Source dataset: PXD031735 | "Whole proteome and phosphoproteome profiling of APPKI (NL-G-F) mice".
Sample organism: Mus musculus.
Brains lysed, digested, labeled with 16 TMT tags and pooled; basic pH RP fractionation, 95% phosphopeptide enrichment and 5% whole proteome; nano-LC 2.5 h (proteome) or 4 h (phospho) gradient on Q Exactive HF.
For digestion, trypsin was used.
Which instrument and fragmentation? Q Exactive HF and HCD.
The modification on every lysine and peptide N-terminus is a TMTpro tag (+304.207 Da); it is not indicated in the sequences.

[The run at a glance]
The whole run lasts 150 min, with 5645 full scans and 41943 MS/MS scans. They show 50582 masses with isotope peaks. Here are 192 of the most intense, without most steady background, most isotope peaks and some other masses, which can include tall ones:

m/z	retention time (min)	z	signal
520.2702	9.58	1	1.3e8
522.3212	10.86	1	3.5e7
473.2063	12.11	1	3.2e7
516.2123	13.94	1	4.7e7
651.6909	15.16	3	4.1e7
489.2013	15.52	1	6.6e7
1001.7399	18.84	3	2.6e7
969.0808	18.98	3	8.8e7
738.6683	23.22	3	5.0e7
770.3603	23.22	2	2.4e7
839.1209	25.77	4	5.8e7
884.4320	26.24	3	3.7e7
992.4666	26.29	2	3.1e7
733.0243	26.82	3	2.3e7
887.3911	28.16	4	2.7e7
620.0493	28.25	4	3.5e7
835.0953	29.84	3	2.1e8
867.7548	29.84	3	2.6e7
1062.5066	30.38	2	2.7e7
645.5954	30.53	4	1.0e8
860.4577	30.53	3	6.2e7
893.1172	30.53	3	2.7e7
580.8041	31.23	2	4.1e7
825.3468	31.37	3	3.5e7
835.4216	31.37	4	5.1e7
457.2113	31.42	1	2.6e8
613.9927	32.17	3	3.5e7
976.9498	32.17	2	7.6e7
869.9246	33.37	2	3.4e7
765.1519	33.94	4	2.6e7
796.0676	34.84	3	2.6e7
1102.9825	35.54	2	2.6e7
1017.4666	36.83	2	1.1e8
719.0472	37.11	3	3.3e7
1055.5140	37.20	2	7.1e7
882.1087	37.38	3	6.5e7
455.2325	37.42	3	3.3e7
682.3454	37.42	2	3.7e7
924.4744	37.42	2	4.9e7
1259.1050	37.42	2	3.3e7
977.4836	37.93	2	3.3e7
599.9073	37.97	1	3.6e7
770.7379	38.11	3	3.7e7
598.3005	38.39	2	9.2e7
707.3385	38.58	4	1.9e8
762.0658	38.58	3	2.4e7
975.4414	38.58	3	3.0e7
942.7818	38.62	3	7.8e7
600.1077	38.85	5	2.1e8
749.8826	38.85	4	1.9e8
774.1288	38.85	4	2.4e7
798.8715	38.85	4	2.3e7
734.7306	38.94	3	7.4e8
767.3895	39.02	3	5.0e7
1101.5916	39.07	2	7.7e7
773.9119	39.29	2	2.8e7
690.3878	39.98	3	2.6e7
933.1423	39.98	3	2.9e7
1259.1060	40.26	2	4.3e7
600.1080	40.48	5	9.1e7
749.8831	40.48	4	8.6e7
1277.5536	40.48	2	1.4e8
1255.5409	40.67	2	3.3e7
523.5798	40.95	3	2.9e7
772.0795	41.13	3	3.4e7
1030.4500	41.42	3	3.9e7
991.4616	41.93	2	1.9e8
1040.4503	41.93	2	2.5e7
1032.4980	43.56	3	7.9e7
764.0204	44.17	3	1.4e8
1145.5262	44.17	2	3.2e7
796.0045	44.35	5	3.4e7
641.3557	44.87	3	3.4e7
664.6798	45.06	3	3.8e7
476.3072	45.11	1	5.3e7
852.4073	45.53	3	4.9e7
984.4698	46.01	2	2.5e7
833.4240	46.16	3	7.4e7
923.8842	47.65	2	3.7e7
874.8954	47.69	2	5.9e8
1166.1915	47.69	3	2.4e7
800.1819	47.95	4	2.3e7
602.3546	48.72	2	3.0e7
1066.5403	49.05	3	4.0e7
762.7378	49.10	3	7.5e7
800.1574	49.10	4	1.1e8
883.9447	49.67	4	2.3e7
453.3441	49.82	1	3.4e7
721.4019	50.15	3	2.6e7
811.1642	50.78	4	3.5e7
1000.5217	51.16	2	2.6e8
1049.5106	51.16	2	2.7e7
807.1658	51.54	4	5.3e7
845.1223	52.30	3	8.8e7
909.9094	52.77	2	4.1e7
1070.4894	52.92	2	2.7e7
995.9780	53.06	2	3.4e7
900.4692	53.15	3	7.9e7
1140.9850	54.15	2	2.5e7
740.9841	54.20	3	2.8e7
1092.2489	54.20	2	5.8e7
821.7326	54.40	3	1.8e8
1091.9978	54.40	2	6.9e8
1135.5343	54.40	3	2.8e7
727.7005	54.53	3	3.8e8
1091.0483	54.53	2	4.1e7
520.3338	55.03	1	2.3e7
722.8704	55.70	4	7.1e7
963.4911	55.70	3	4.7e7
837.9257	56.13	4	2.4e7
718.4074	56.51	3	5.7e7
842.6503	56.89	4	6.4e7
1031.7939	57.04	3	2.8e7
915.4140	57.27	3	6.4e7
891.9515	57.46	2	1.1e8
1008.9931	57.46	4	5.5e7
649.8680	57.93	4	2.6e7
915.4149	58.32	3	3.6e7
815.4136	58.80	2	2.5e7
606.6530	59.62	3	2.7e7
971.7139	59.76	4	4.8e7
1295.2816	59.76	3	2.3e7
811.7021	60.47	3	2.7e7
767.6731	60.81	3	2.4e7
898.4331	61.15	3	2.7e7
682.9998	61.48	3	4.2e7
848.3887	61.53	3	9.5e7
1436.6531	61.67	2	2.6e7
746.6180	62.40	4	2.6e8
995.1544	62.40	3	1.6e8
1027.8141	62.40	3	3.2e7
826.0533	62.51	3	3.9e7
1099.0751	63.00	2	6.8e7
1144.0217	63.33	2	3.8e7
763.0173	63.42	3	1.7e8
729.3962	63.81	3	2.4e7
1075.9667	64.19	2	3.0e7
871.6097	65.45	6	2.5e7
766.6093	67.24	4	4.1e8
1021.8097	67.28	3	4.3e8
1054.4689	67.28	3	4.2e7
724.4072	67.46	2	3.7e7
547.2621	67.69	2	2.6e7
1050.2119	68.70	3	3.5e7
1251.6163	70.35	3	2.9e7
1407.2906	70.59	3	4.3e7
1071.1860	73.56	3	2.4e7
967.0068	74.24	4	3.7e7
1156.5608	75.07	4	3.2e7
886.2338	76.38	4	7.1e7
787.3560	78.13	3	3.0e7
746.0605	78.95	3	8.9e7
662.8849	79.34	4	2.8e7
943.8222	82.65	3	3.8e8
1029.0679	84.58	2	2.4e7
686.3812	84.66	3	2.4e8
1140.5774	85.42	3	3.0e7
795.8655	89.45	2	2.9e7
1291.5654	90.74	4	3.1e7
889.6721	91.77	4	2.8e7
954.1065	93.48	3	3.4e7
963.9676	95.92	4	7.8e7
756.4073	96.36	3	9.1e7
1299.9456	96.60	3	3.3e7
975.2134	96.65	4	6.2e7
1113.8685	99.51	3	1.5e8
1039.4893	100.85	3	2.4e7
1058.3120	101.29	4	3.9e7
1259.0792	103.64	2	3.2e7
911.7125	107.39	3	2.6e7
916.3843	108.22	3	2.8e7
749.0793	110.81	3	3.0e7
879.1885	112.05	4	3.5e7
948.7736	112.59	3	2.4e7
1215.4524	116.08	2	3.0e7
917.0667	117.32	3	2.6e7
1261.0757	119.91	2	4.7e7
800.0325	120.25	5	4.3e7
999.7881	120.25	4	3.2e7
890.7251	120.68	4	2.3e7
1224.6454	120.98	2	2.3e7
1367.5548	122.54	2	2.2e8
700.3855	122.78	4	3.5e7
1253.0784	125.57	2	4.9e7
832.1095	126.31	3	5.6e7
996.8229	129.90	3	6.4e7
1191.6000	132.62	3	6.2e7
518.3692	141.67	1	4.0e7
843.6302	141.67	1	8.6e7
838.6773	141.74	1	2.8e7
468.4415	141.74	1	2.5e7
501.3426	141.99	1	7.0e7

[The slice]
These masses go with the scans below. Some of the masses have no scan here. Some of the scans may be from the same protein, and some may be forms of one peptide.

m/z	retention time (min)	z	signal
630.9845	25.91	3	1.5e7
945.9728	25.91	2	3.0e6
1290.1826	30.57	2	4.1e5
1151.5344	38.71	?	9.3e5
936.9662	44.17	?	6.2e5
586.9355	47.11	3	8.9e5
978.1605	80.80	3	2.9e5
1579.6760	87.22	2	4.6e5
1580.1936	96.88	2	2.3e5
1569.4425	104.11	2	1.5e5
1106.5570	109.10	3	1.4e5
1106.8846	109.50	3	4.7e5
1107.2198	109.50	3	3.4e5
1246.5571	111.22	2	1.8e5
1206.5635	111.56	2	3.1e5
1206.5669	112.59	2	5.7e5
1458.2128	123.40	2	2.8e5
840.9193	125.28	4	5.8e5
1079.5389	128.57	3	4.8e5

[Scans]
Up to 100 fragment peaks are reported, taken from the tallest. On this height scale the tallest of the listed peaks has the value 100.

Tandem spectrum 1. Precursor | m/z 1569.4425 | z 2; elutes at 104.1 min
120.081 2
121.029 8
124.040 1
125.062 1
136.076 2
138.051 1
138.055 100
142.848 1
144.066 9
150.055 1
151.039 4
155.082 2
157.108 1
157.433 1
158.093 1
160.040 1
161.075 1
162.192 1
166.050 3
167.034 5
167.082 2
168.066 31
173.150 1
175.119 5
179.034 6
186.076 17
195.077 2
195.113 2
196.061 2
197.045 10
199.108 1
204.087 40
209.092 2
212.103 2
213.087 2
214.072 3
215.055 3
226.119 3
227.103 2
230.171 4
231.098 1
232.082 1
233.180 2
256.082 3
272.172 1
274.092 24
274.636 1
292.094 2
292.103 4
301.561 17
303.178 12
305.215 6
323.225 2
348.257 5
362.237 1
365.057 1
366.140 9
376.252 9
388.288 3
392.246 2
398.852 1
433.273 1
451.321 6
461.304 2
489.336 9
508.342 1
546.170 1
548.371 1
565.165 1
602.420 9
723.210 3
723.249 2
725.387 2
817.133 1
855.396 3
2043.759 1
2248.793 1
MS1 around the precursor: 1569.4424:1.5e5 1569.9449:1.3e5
Candidates: none found

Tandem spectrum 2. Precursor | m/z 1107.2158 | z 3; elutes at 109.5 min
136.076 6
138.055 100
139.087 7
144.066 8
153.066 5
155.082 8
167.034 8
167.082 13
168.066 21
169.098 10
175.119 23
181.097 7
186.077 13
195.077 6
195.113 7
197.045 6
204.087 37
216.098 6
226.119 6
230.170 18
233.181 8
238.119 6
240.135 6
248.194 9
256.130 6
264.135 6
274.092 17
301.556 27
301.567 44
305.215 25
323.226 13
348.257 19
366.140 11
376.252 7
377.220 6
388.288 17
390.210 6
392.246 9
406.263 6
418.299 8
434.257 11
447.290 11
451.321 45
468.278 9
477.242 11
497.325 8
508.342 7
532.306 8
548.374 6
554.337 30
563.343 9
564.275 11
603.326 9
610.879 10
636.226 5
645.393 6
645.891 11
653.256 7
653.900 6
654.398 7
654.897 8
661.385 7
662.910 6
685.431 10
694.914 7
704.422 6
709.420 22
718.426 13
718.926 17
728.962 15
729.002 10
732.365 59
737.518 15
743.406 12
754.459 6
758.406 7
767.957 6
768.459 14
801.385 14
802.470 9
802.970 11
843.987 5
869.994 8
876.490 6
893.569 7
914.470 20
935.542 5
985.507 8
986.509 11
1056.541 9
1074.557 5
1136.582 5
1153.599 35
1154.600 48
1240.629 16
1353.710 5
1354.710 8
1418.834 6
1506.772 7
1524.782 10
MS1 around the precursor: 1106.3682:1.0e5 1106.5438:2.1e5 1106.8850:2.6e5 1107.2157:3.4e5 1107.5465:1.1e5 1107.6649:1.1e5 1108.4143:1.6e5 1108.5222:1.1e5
Candidates:
1. KSS[Phospho]VDLSQVSM[Oxidation]LSPAALS[Phospho]PASSSQR as its M+2 isotope [likely]
2. KS[Phospho]SVDLSQVSM[Oxidation]LSPAALS[Phospho]PASSSQR as its M+2 isotope [unlikely]
The doubt is over which residue is modified.
Marked peaks for the first candidate: {"y1+": 175.12, "y3+": 390.21, "y4+": 477.24, "y5+": 564.28, "y7+": 732.37, "b1+": 737.52, "b5++": 603.33, "b16++": 1153.60, "y8-H3PO4+": 801.39, "y9-H3PO4+": 914.47, "y10-H3PO4+": 985.51, "y11-H3PO4+": 1056.54, "y13-H3PO4+": 1240.63, "y14-H3PO4+": 1353.71, "b3-H3PO4+": 893.57, "b3-H3PO4++": 447.29, "b5-H3PO4++": 554.34, "b6-H3PO4++": 610.88, "b7-H3PO4++": 654.40, "b8-H3PO4++": 718.43, "b8-H2O++": 758.41, "b9-H3PO4++": 767.96, "internal SPA-H2O": 238.12, "internal PAA": 240.14, "internal SPA": 256.13, "cleaved tag": 305.22, "b7-H3PO4++ 13C": 654.90, "b8-H3PO4++ 13C": 718.93, "b9-H3PO4++ 13C": 768.46, "y10-H3PO4+ 13C": 986.51, "y14-H3PO4+ 13C": 1354.71}

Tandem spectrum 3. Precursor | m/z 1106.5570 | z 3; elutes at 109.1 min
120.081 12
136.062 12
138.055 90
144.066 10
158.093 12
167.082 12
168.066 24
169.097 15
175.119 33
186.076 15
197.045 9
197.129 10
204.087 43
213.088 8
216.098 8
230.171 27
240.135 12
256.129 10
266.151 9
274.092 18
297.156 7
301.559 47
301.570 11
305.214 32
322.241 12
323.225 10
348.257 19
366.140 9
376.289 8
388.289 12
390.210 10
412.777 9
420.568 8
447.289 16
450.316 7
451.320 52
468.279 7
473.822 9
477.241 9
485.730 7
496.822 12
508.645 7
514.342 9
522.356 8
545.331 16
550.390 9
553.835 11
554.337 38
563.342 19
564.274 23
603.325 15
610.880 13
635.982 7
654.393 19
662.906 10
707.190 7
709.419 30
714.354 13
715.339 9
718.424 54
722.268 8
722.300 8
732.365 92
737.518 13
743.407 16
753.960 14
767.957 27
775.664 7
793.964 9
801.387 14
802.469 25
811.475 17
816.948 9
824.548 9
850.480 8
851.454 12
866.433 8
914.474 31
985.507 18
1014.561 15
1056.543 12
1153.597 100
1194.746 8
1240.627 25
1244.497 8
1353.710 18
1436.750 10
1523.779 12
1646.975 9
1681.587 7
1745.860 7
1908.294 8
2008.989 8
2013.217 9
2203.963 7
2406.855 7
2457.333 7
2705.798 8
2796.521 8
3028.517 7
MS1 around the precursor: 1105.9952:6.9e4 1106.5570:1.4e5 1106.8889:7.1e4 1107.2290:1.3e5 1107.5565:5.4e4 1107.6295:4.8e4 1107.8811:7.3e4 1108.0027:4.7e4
Candidates:
1. KSS[Phospho]VDLSQVSM[Oxidation]LSPAALS[Phospho]PASSSQR [confident]
Marked peaks: {"y1+": 175.12, "y3+": 390.21, "y4+": 477.24, "y5+": 564.27, "y7+": 732.37, "b1+": 737.52, "b2+": 824.55, "b2++": 412.78, "b5++": 603.33, "b9++": 816.95, "b16++": 1153.60, "y1-NH3+": 158.09, "y7-H2O+": 714.35, "y7-NH3+": 715.34, "y8-H3PO4+": 801.39, "y9-H3PO4+": 914.47, "y10-H3PO4+": 985.51, "y11-H3PO4+": 1056.54, "y13-H3PO4+": 1240.63, "y14-H3PO4+": 1353.71, "b3-H3PO4++": 447.29, "b4-H3PO4++": 496.82, "b5-H3PO4++": 554.34, "b6-H3PO4++": 610.88, "b7-H3PO4++": 654.39, "b8-H3PO4++": 718.42, "b9-H3PO4++": 767.96, "b10-H3PO4++": 811.48, "b10-H2O++": 851.45, "internal PA": 169.10, "internal SQ": 216.10, "internal PAA": 240.14, "internal SPA": 256.13, "cleaved tag": 305.21}

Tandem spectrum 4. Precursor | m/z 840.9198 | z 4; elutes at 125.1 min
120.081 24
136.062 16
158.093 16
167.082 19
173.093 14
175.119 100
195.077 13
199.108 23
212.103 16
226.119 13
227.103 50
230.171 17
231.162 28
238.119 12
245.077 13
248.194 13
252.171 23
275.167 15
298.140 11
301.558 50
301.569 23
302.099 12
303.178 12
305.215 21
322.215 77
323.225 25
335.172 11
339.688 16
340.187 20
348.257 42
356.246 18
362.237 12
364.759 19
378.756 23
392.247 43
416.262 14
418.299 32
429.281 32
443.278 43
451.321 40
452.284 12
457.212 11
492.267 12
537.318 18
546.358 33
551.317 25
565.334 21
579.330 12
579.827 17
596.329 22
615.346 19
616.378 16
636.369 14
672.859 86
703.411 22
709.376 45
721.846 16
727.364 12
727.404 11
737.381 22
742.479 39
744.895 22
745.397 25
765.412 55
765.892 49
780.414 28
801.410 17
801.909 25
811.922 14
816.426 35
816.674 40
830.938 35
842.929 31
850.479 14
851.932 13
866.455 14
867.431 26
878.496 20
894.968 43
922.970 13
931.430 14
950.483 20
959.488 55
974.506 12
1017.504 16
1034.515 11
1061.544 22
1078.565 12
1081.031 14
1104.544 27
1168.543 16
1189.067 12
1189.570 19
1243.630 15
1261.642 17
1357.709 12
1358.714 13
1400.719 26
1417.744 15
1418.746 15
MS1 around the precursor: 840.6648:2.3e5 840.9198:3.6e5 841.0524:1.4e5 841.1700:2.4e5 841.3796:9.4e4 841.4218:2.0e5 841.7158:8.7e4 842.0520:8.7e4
Candidates:
1. RLSLES[Phospho]EGAN[Deamidated]EGATAAPELSALEEAFRR as its M+1 isotope [probable]
Marked peaks: {"y1+": 175.12, "y4++": 275.17, "y5++": 339.69, "y9+": 1078.57, "y10++": 596.33, "y12+": 1417.74, "y12++": 709.38, "y13++": 744.90, "y14++": 780.41, "y15++": 830.94, "y16++": 866.46, "y17++": 894.97, "y18++": 959.49, "y21++": 1081.03, "b1++": 231.16, "b5++": 452.28, "b10++": 721.85, "y1-NH3+": 158.09, "y8-NH3+": 974.51, "y9-NH3+": 1061.54, "y12-NH3+": 1400.72, "y18-H2O++": 950.48, "b3-H2O++": 322.22, "b4-H2O++": 378.76, "b5-H2O++": 443.28, "b7-H3PO4++": 551.32, "b8-H3PO4++": 579.83, "b9-H3PO4++": 615.35, "b10-H3PO4++": 672.86, "b11-H3PO4++": 737.38, "b12-H3PO4++": 765.89, "b13-H3PO4++": 801.41, "b14-H3PO4++": 851.93, "b16-H3PO4++": 922.97, "internal AT": 173.09, "internal PE-CO": 199.11, "internal PE": 227.10, "internal N[Deamidated]E": 245.08, "internal APE": 298.14, "internal N[Deamidated]EG": 302.10, "internal PEL": 340.19, "imm(F)": 120.08, "cleaved tag": 305.22, "y13++ 13C": 745.40, "b13-H3PO4++ 13C": 801.91, "y12+ 13C": 1418.75}

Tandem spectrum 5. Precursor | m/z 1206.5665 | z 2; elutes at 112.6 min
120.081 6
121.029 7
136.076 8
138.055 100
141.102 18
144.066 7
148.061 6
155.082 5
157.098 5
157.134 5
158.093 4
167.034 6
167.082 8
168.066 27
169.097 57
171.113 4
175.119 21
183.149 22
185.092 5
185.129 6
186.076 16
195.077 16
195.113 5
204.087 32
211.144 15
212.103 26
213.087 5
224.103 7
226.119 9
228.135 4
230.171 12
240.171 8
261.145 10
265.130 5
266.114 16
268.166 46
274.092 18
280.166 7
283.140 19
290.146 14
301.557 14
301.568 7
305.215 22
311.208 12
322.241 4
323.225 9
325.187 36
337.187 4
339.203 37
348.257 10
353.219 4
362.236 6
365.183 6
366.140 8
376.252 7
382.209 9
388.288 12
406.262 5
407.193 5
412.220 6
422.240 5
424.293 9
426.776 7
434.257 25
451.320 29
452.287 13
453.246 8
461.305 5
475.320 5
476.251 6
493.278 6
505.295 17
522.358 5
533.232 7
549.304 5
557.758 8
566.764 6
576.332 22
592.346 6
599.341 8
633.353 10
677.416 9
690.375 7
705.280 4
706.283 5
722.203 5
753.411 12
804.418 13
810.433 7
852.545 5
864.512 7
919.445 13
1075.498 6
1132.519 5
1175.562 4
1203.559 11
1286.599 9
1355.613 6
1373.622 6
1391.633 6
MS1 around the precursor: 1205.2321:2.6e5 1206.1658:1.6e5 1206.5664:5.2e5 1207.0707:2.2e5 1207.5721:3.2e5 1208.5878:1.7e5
Candidates:
1. EAAGGNDS[Phospho]SGATSPINPAVALE [possible]
2. EAAGGNDSS[Phospho]GATSPINPAVALE [unlikely]
3. EAAGGNDSSGATS[Phospho]PINPAVALE [unlikely]
The doubt is over which residue is modified.
Marked peaks for the first candidate: {"y1+": 148.06, "y2+": 261.15, "y6+": 599.34, "b1+": 434.26, "b2+": 505.30, "b3+": 576.33, "b4+": 633.35, "b5+": 690.38, "b6+": 804.42, "b7+": 919.45, "b9-H3PO4+": 1075.50, "b10-H3PO4+": 1132.52, "b11-H3PO4+": 1203.56, "b13-H3PO4+": 1391.63, "a1+": 406.26, "cleaved tag": 305.22}

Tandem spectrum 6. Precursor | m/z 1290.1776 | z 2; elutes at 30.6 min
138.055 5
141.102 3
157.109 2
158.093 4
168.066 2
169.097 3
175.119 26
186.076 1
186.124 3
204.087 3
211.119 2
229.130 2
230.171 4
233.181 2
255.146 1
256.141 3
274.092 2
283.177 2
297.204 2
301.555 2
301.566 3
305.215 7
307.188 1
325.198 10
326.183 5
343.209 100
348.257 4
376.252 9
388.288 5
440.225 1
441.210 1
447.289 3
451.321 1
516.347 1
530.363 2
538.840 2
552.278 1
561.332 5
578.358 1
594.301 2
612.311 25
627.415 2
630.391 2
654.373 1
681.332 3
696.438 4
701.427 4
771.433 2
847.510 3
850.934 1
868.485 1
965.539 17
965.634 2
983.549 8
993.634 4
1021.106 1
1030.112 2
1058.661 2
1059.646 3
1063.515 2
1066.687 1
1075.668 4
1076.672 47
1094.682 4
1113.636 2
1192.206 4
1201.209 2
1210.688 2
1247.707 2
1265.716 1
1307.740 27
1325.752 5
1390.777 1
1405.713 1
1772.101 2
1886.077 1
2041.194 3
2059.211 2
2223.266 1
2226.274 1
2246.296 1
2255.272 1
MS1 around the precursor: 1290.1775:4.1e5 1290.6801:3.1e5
Candidates:
1. AANKT[Phospho]PPKS[Phospho]PGDPAR [probable]
Marked peaks: {"y1+": 175.12, "y3+": 343.21, "y6+": 612.31, "y10+": 1405.71, "b1+": 376.25, "b2+": 447.29, "b3+": 561.33, "b4+": 993.63, "y1-H2O+": 157.11, "y1-NH3+": 158.09, "y2-NH3+": 229.13, "y3-H2O+": 325.20, "y3-NH3+": 326.18, "y4-H2O+": 440.23, "y4-NH3+": 441.21, "y6-H2O+": 594.30, "y7-H3PO4+": 681.33, "y8-H3PO4+": 1113.64, "y9-H3PO4+": 1210.69, "y10-H3PO4+": 1307.74, "y10-H3PO4++": 654.37, "b5-H3PO4+": 1076.67, "a1+": 348.26, "a4+": 965.63, "internal PA-CO": 141.10, "internal PA": 169.10, "internal PK": 530.36, "internal PPK": 627.42, "cleaved tag": 305.22}

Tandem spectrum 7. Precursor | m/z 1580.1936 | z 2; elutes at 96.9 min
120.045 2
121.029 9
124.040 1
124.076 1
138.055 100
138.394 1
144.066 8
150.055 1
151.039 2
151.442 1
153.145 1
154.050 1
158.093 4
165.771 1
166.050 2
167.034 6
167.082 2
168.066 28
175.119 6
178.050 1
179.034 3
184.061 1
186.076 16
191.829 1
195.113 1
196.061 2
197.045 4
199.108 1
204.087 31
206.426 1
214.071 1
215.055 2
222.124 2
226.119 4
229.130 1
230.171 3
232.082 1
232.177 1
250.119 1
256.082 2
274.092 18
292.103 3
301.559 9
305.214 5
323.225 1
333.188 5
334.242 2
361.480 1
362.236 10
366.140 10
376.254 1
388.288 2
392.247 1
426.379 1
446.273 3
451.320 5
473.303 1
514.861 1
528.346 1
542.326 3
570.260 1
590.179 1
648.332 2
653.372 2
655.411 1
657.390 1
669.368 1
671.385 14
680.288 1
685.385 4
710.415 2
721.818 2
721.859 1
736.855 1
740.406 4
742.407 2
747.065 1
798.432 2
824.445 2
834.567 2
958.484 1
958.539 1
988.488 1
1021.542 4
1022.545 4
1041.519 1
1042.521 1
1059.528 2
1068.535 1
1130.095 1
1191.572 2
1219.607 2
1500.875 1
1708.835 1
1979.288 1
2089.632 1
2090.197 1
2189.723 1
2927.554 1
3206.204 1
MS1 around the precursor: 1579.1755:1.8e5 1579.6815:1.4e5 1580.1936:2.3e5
Candidates:
1. GPPEGSETM[Oxidation]PYIDES[Phospho]PTMS[Phospho]PQLSAR as its M+2 isotope [likely]
2. GPPEGSETM[Oxidation]PY[Phospho]IDESPTMS[Phospho]PQLSAR as its M+2 isotope [unlikely]
3. GPPEGSETM[Oxidation]PYIDESPT[Phospho]MS[Phospho]PQLSAR as its M+2 isotope [unlikely]
The doubt is over which residue is modified.
Marked peaks for the first candidate: {"y1+": 175.12, "y3+": 333.19, "y4+": 446.27, "y6+": 671.39, "b1+": 362.24, "b4+": 685.39, "b5+": 742.41, "b7+": 958.48, "b8+": 1059.53, "y1-NH3+": 158.09, "y2-NH3+": 229.13, "y6-H2O+": 653.37, "y7-H3PO4+": 740.41, "b8-H2O+": 1041.52, "a1+": 334.24, "a3+": 528.35, "a4+": 657.39, "cleaved tag": 305.21, "b8-H2O+ 13C": 1042.52}

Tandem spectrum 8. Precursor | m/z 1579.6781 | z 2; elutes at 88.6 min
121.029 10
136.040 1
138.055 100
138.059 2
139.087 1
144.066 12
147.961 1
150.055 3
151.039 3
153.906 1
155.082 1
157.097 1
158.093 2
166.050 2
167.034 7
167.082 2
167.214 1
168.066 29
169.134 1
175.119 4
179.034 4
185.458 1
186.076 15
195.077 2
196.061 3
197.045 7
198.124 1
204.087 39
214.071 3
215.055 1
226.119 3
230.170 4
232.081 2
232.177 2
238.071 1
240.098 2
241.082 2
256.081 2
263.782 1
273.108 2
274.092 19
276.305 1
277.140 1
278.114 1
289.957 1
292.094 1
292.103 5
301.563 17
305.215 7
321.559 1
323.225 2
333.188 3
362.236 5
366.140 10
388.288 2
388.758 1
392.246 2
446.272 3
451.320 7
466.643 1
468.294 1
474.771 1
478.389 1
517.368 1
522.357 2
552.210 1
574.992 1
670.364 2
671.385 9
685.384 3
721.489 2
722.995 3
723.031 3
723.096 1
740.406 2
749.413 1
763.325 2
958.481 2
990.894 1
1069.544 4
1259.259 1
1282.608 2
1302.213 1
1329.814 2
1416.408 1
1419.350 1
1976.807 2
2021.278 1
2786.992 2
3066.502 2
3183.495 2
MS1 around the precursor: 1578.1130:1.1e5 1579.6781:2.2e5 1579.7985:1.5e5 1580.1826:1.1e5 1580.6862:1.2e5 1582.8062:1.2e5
Candidates:
1. GPPEGSETM[Oxidation]PYIDES[Phospho]PTMS[Phospho]PQLSAR as its M+1 isotope [possible]
2. GPPEGSET[Phospho]M[Oxidation]PYIDESPTMS[Phospho]PQLSAR as its M+1 isotope [unlikely]
3. GPPEGSETM[Oxidation]PY[Phospho]IDESPTMS[Phospho]PQLSAR as its M+1 isotope [unlikely]
The doubt is over which residue is modified.
Marked peaks for the first candidate: {"y1+": 175.12, "y3+": 333.19, "y4+": 446.27, "y6+": 671.39, "b1+": 362.24, "b4+": 685.38, "b7+": 958.48, "y1-NH3+": 158.09, "y7-H3PO4+": 740.41, "y10-H3PO4+": 1069.54, "cleaved tag": 305.22}

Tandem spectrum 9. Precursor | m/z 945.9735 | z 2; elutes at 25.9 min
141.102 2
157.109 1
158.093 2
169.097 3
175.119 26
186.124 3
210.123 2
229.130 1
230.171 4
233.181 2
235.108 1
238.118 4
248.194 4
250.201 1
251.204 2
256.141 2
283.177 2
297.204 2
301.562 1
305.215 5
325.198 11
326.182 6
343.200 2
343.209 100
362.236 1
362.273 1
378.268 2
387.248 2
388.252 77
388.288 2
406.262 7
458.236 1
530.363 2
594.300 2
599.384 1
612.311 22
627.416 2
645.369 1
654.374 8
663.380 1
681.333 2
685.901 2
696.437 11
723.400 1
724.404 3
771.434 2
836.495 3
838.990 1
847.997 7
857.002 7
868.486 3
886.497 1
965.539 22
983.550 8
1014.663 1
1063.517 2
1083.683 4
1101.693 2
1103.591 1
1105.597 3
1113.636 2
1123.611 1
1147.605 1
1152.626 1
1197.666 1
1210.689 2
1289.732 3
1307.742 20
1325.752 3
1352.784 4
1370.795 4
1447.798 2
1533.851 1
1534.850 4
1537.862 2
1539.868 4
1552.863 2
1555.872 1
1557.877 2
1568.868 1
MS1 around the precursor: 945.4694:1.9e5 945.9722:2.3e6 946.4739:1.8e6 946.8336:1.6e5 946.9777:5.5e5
Relative to scan 6, this peptide measures about 688.41 Da lighter. Recurring here: that scan's y1+, y3+ and y6+.
Candidates:
1. T[Phospho]PPKS[Phospho]PGDPAR [confident]
Marked peaks: {"y1+": 175.12, "y3+": 343.21, "y4+": 458.24, "y6+": 612.31, "y1-H2O+": 157.11, "y1-NH3+": 158.09, "y2-NH3+": 229.13, "y3-H2O+": 325.20, "y3-NH3+": 326.18, "y6-H2O+": 594.30, "y7-H3PO4+": 681.33, "y8-H3PO4+": 1113.64, "y9-H3PO4+": 1210.69, "y10-H3PO4+": 1307.74, "y10-H3PO4++": 654.37, "b4-H3PO4+": 1014.66, "internal PA-CO": 141.10, "internal PA": 169.10, "internal PK": 530.36, "internal PPK": 627.42, "cleaved tag": 305.22}

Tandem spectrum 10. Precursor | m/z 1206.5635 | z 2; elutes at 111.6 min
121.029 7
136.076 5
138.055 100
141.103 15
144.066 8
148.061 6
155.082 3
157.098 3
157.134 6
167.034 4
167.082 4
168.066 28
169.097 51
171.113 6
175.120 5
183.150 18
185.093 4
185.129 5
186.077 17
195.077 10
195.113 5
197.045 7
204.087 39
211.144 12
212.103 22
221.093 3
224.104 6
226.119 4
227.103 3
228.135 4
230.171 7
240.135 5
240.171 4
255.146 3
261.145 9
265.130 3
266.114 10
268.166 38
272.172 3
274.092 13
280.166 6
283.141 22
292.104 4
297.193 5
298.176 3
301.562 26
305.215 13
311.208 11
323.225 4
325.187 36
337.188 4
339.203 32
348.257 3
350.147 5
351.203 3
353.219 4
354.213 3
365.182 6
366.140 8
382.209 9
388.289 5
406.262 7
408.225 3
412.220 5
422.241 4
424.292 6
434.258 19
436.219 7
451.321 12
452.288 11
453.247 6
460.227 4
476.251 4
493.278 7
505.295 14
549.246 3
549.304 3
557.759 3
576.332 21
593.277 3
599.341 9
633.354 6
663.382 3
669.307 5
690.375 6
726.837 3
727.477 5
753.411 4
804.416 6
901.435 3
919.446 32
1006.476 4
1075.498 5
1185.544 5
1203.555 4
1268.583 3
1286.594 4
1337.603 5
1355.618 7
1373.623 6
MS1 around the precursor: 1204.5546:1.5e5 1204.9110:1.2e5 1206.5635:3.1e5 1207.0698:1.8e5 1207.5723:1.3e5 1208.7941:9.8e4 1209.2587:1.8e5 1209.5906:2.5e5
Candidates:
1. EAAGGNDSSGATS[Phospho]PINPAVALE [probable]
2. EAAGGNDSS[Phospho]GATSPINPAVALE [unlikely]
3. EAAGGNDSSGAT[Phospho]SPINPAVALE [unlikely]
The doubt is over which residue is modified.
Marked peaks for the first candidate: {"y1+": 148.06, "y2+": 261.15, "y6+": 599.34, "b1+": 434.26, "b2+": 505.30, "b3+": 576.33, "b4+": 633.35, "b5+": 690.38, "b6+": 804.42, "b7+": 919.45, "b8+": 1006.48, "b7-H2O+": 901.44, "b9-H2O+": 1075.50, "b11-H2O+": 1203.56, "a1+": 406.26, "cleaved tag": 305.22}

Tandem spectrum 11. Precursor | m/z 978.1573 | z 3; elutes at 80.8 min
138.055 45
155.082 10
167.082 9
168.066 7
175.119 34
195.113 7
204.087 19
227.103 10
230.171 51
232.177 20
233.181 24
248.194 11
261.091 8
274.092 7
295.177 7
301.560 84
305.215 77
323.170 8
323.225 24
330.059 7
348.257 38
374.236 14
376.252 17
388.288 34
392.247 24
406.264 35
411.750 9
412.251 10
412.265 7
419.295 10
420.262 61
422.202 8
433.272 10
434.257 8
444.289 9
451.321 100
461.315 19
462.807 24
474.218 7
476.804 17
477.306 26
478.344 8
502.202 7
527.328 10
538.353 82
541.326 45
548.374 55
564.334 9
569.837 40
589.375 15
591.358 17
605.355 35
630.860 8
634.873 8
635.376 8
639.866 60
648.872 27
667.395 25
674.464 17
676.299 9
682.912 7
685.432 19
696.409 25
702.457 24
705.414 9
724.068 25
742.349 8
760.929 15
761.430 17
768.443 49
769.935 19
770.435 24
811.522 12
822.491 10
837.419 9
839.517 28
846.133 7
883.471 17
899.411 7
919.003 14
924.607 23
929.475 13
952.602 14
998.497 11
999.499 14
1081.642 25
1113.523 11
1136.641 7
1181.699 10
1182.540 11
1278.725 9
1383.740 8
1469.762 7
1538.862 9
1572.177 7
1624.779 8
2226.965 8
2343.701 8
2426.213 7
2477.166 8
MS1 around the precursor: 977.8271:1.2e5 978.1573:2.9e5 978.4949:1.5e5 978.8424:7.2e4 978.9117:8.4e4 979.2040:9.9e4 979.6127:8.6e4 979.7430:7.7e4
Candidates:
1. RQLHIEGASLELS[Phospho]DDDTESK as its M+1 isotope [probable]
Marked peaks: {"y1+": 451.32, "y2+": 538.35, "y3+": 667.40, "y4+": 768.44, "y5+": 883.47, "y6+": 998.50, "y7+": 1113.52, "b1+": 461.32, "b2+": 589.38, "b3+": 702.46, "b4+": 839.52, "b4++": 420.26, "b5+": 952.60, "b5++": 476.80, "b6+": 1081.64, "b6++": 541.33, "b7++": 569.84, "b8++": 605.36, "b9++": 648.87, "b10++": 705.41, "b11+": 1538.86, "b11++": 769.94, "y8-H3PO4+": 1182.54, "y12-H3PO4+": 1624.78, "b3-NH3+": 685.43, "b4-NH3+": 822.49, "b4-NH3++": 411.75, "b9-H2O+": 1278.73, "b9-H2O++": 639.87, "b10-H2O++": 696.41, "b11-H2O++": 760.93, "a3+": 674.46, "a4+": 811.52, "a5+": 924.61, "cleaved tag": 305.22, "b4-NH3++ 13C": 412.25, "b5++ 13C": 477.31, "b11-H2O++ 13C": 761.43, "b11++ 13C": 770.44, "y6+ 13C": 999.50}

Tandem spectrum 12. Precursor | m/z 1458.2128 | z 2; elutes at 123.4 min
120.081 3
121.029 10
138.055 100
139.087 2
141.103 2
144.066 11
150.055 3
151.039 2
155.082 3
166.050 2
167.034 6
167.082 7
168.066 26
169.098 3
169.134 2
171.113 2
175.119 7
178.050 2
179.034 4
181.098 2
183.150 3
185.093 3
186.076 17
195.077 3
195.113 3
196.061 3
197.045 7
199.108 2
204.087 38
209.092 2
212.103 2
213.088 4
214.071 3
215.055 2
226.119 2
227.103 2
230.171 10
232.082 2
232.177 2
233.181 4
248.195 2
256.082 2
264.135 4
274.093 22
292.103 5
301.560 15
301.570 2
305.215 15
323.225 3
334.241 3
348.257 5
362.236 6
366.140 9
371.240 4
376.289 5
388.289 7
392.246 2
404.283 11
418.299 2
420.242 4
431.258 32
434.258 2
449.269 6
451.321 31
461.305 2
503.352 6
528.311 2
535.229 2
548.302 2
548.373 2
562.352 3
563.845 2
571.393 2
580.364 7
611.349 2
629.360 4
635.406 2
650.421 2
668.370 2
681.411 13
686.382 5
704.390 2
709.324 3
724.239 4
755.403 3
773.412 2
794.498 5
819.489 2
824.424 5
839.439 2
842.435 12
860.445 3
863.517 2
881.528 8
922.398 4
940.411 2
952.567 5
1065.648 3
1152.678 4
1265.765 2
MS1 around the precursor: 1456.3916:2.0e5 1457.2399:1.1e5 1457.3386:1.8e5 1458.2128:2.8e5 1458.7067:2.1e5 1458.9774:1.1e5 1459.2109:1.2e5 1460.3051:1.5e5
Candidates:
1. GS[Phospho]PTGSSPNNAS[Phospho]ELSLASLTEK [possible]
2. GSPTGSS[Phospho]PNNAS[Phospho]ELSLASLTEK [unlikely]
3. GSPTGS[Phospho]SPNNAS[Phospho]ELSLASLTEK [unlikely]
The doubt is over which residue is modified.
Marked peaks for the first candidate: {"y1+": 451.32, "y2+": 580.36, "y3+": 681.41, "y4+": 794.50, "y5+": 881.53, "y6+": 952.57, "y7+": 1065.65, "y8+": 1152.68, "y9+": 1265.77, "b1+": 362.24, "y2-H2O+": 562.35, "y5-H2O+": 863.52, "b2-H3PO4+": 431.26, "b3-H3PO4+": 528.31, "b4-H3PO4+": 629.36, "b4-H2O+": 709.32, "b5-H3PO4+": 686.38, "b6-H3PO4+": 773.41, "b7-H3PO4+": 860.45, "b7-H2O+": 940.41, "a1+": 334.24, "cleaved tag": 305.22}

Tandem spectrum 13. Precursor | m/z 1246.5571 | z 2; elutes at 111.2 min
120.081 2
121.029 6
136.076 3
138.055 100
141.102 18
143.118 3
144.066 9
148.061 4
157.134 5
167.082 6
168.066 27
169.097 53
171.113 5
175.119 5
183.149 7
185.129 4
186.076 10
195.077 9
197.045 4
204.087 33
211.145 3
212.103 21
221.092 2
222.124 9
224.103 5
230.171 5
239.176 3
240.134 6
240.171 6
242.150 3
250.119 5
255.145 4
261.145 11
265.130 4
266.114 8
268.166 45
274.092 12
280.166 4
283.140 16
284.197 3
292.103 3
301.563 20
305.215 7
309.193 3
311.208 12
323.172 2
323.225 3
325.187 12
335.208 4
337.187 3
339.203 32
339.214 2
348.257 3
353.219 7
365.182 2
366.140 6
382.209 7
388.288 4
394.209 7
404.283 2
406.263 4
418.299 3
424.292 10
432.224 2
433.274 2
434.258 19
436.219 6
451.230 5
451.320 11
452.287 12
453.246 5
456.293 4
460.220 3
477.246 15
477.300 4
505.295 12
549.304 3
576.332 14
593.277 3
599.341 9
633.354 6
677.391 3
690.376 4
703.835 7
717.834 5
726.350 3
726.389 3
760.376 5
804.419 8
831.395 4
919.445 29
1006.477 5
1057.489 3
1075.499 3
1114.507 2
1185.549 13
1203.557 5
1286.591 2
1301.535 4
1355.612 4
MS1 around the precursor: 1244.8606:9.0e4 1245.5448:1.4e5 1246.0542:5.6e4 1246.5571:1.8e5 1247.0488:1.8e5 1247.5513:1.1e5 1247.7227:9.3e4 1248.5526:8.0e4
Compared with scan 10, the neutral mass is about 79.99 Da heavier. Recurring here: scan 10's b4+, b5+, b6+, b7+, b8+, y1+, y2+ and y6+.
Candidates:
1. EAAGGNDSS[Phospho]GATS[Phospho]PINPAVALE [probable]
2. EAAGGNDS[Phospho]SGATS[Phospho]PINPAVALE [unlikely]
The doubt is over which residue is modified.
Marked peaks for the first candidate: {"y1+": 148.06, "y2+": 261.15, "y6+": 599.34, "b1+": 434.26, "b2+": 505.30, "b3+": 576.33, "b4+": 633.35, "b5+": 690.38, "b6+": 804.42, "b7+": 919.45, "b8+": 1006.48, "b11+": 1301.54, "b9-H3PO4+": 1075.50, "b11-H3PO4+": 1203.56, "a1+": 406.26, "a2+": 477.30, "cleaved tag": 305.22}

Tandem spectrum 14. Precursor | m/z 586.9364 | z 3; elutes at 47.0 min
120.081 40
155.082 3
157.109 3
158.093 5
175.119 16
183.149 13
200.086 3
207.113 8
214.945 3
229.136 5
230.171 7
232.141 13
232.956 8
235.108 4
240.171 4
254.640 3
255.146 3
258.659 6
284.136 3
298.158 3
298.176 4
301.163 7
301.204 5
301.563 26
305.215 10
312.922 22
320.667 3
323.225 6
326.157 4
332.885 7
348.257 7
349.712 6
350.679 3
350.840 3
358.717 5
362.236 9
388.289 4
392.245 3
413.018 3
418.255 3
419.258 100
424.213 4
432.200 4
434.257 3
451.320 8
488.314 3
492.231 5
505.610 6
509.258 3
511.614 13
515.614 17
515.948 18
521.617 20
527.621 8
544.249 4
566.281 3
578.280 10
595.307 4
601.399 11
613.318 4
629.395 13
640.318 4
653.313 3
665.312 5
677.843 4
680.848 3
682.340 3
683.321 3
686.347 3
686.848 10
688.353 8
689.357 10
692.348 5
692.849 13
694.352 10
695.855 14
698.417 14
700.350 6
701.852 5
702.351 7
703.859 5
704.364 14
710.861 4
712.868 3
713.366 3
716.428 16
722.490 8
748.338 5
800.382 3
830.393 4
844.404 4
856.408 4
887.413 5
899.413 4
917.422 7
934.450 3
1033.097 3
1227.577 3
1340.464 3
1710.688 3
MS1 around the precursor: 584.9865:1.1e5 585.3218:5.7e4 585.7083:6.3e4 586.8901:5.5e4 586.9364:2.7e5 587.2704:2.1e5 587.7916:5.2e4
Candidates:
1. GGPISFSSS[Phospho]RS[Phospho]GR [possible]
2. GGPISFS[Phospho]SSRS[Phospho]GR [unlikely]
3. GGPISFSS[Phospho]SRS[Phospho]GR [unlikely]
The doubt is over which residue is modified.
Marked peaks for the first candidate: {"y1+": 175.12, "y2+": 232.14, "b1+": 362.24, "b2+": 419.26, "b4+": 629.40, "b5+": 716.43, "y1-H2O+": 157.11, "y1-NH3+": 158.09, "y3-H3PO4+": 301.16, "y4-H3PO4++": 229.14, "b5-H2O+": 698.42, "a3+": 488.31, "a4+": 601.40, "internal PIS": 298.18, "imm(F)": 120.08, "cleaved tag": 305.22}

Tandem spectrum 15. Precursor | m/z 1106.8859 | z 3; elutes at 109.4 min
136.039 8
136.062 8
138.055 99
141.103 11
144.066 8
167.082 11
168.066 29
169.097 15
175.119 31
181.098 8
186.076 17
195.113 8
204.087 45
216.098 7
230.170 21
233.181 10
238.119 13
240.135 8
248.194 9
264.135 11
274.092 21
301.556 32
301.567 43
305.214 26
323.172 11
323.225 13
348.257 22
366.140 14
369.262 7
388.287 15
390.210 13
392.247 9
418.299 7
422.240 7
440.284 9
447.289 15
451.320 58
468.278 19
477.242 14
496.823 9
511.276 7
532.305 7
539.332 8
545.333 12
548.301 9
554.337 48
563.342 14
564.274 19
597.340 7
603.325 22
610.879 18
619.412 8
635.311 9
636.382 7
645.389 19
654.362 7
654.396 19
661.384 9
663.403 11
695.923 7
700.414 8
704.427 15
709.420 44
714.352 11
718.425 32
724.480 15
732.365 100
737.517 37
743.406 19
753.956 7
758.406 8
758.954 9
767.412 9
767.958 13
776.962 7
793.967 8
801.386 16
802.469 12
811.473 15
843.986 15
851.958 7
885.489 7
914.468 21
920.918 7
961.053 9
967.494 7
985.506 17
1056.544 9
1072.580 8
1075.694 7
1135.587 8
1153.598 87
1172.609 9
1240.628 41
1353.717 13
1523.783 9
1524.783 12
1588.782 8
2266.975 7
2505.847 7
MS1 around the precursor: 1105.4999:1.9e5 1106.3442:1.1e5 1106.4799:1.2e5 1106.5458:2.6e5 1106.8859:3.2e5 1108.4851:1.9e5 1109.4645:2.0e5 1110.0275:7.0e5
Candidates:
1. KSS[Phospho]VDLSQVSM[Oxidation]LSPAALS[Phospho]PASSSQR as its M+1 isotope [likely]
2. KS[Phospho]SVDLSQVSM[Oxidation]LSPAALS[Phospho]PASSSQR as its M+1 isotope [unlikely]
The doubt is over which residue is modified.
Marked peaks for the first candidate: {"y1+": 175.12, "y3+": 390.21, "y4+": 477.24, "y5+": 564.27, "y6+": 635.31, "y7+": 732.37, "b1+": 737.52, "b1++": 369.26, "b5++": 603.33, "b8++": 767.41, "b16++": 1153.60, "y7-H2O+": 714.35, "y8-H3PO4+": 801.39, "y9-H3PO4+": 914.47, "y10-H3PO4+": 985.51, "y11-H3PO4+": 1056.54, "y13-H3PO4+": 1240.63, "y14-H3PO4+": 1353.72, "b3-H3PO4++": 447.29, "b4-H3PO4++": 496.82, "b5-H3PO4++": 554.34, "b6-H3PO4++": 610.88, "b7-H3PO4++": 654.40, "b8-H3PO4++": 718.43, "b8-H2O++": 758.41, "b9-H3PO4++": 767.96, "b10-H3PO4++": 811.47, "internal PAA": 240.14, "cleaved tag": 305.21}

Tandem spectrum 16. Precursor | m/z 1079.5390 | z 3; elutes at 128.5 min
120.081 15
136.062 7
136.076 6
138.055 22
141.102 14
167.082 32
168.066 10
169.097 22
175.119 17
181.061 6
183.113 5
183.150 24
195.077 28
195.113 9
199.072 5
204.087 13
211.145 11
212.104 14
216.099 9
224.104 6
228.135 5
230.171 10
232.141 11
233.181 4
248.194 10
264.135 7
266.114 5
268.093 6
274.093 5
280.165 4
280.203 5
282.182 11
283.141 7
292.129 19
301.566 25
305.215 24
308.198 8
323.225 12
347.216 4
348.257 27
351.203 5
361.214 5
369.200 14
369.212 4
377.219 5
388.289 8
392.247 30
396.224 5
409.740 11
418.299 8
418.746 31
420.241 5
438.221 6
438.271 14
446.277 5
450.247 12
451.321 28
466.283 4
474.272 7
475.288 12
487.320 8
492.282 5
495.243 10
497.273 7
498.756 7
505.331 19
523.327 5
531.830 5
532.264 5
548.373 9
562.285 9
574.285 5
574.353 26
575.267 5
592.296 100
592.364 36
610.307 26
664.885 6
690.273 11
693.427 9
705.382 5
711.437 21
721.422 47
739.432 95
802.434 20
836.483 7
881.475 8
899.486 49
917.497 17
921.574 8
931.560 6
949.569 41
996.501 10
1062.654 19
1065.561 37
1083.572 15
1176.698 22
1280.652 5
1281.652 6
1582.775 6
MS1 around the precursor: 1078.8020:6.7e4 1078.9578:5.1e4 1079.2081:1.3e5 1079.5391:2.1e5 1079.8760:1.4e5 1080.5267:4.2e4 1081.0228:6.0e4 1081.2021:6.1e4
Candidates:
1. SLSFPILNPALSQSS[Phospho]QPSPPLPGS[Phospho]HGR as its M+1 isotope [possible]
2. SLSFPILNPALSQSSQPS[Phospho]PPLPGS[Phospho]HGR as its M+1 isotope [unlikely]
3. SLSFPILNPALS[Phospho]QSSQPSPPLPGS[Phospho]HGR as its M+1 isotope [unlikely]
4. SLSFPILNPALSQS[Phospho]SQPSPPLPGS[Phospho]HGR as its M+1 isotope [unlikely]
The doubt is over which residue is modified.
Marked peaks for the first candidate: {"y1+": 175.12, "y2+": 232.14, "y3+": 369.20, "y6+": 690.27, "b1+": 392.25, "b2+": 505.33, "b3+": 592.36, "b4+": 739.43, "b5+": 836.48, "b6+": 949.57, "b7+": 1062.65, "b8+": 1176.70, "y4-H3PO4+": 438.22, "y5-H3PO4+": 495.24, "y6-H3PO4+": 592.30, "y7-H3PO4+": 705.38, "y8-H3PO4+": 802.43, "y9-H3PO4+": 899.49, "y9-H3PO4++": 450.25, "y11-H3PO4+": 1083.57, "b2-H2O+": 487.32, "b3-H2O+": 574.35, "b4-H2O+": 721.42, "b6-H2O+": 931.56, "a4+": 711.44, "a6+": 921.57, "internal PA-CO": 141.10, "internal PA": 169.10, "internal PI-CO": 183.15, "internal PP": 195.11, "internal PI": 211.15, "internal NP": 212.10, "internal SQ": 216.10, "internal LN": 228.14, "internal PAL": 282.18, "internal NPA": 283.14, "internal PPL": 308.20, "internal PALS": 369.21, "internal LNPA": 396.22, "internal PILN": 438.27, "internal PSPPL": 492.28, "internal PALSQ": 497.27, "imm(F)": 120.08, "cleaved tag": 305.22}

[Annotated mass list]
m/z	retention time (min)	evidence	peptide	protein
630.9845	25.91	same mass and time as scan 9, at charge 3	T[Phospho]PPKS[Phospho]PGDPAR	Tppp
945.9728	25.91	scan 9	T[Phospho]PPKS[Phospho]PGDPAR	Tppp
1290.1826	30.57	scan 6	AANKT[Phospho]PPKS[Phospho]PGDPAR	Tppp
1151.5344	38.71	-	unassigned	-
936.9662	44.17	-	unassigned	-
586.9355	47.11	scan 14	GGPISFSSS[Phospho]RS[Phospho]GR (site uncertain)	Myh10
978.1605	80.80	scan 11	RQLHIEGASLELS[Phospho]DDDTESK as its M+1 isotope	Myh10
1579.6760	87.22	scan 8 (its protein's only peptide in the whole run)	GPPEGSETM[Oxidation]PYIDES[Phospho]PTMS[Phospho]PQLSAR as its M+1 isotope (site uncertain)	Abr (rests on one peptide)
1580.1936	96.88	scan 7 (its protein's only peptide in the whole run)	GPPEGSETM[Oxidation]PYIDES[Phospho]PTMS[Phospho]PQLSAR as its M+2 isotope (site uncertain)	Abr (rests on one peptide)
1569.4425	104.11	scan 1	unassigned	-
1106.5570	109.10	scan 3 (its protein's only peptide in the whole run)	KSS[Phospho]VDLSQVSM[Oxidation]LSPAALS[Phospho]PASSSQR	Supt20h (rests on one peptide)
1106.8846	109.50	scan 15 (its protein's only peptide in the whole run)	KSS[Phospho]VDLSQVSM[Oxidation]LSPAALS[Phospho]PASSSQR as its M+1 isotope (site uncertain)	Supt20h (rests on one peptide)
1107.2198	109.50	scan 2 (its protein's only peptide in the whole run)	KSS[Phospho]VDLSQVSM[Oxidation]LSPAALS[Phospho]PASSSQR as its M+2 isotope (site uncertain)	Supt20h (rests on one peptide)
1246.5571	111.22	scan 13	EAAGGNDSS[Phospho]GATS[Phospho]PINPAVALE (site uncertain)	L1cam
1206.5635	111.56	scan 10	EAAGGNDSSGATS[Phospho]PINPAVALE (site uncertain)	L1cam
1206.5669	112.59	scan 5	EAAGGNDS[Phospho]SGATSPINPAVALE (site uncertain)	L1cam
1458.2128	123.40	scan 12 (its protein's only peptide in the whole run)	GS[Phospho]PTGSSPNNAS[Phospho]ELSLASLTEK (only a guess)	Specc1, if the peptide is right (rests on one peptide)
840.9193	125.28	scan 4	RLSLES[Phospho]EGAN[Deamidated]EGATAAPELSALEEAFRR as its M+1 isotope	Tppp
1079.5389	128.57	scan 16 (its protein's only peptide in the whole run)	SLSFPILNPALSQSS[Phospho]QPSPPLPGS[Phospho]HGR as its M+1 isotope (site uncertain)	Rnf214 (rests on one peptide)

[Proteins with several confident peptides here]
- Scans 4, 6 and 9: 3 peptides of Tubulin polymerization-promoting protein (Tppp, Q7TQD2). These scans cover residues 11-25 and 29-56 of its 218 residues.
- Scans 11 and 14: 2 peptides of Myosin-10 (Myh10, Q61879). These scans cover residues 1931-1963 of its 1976 residues.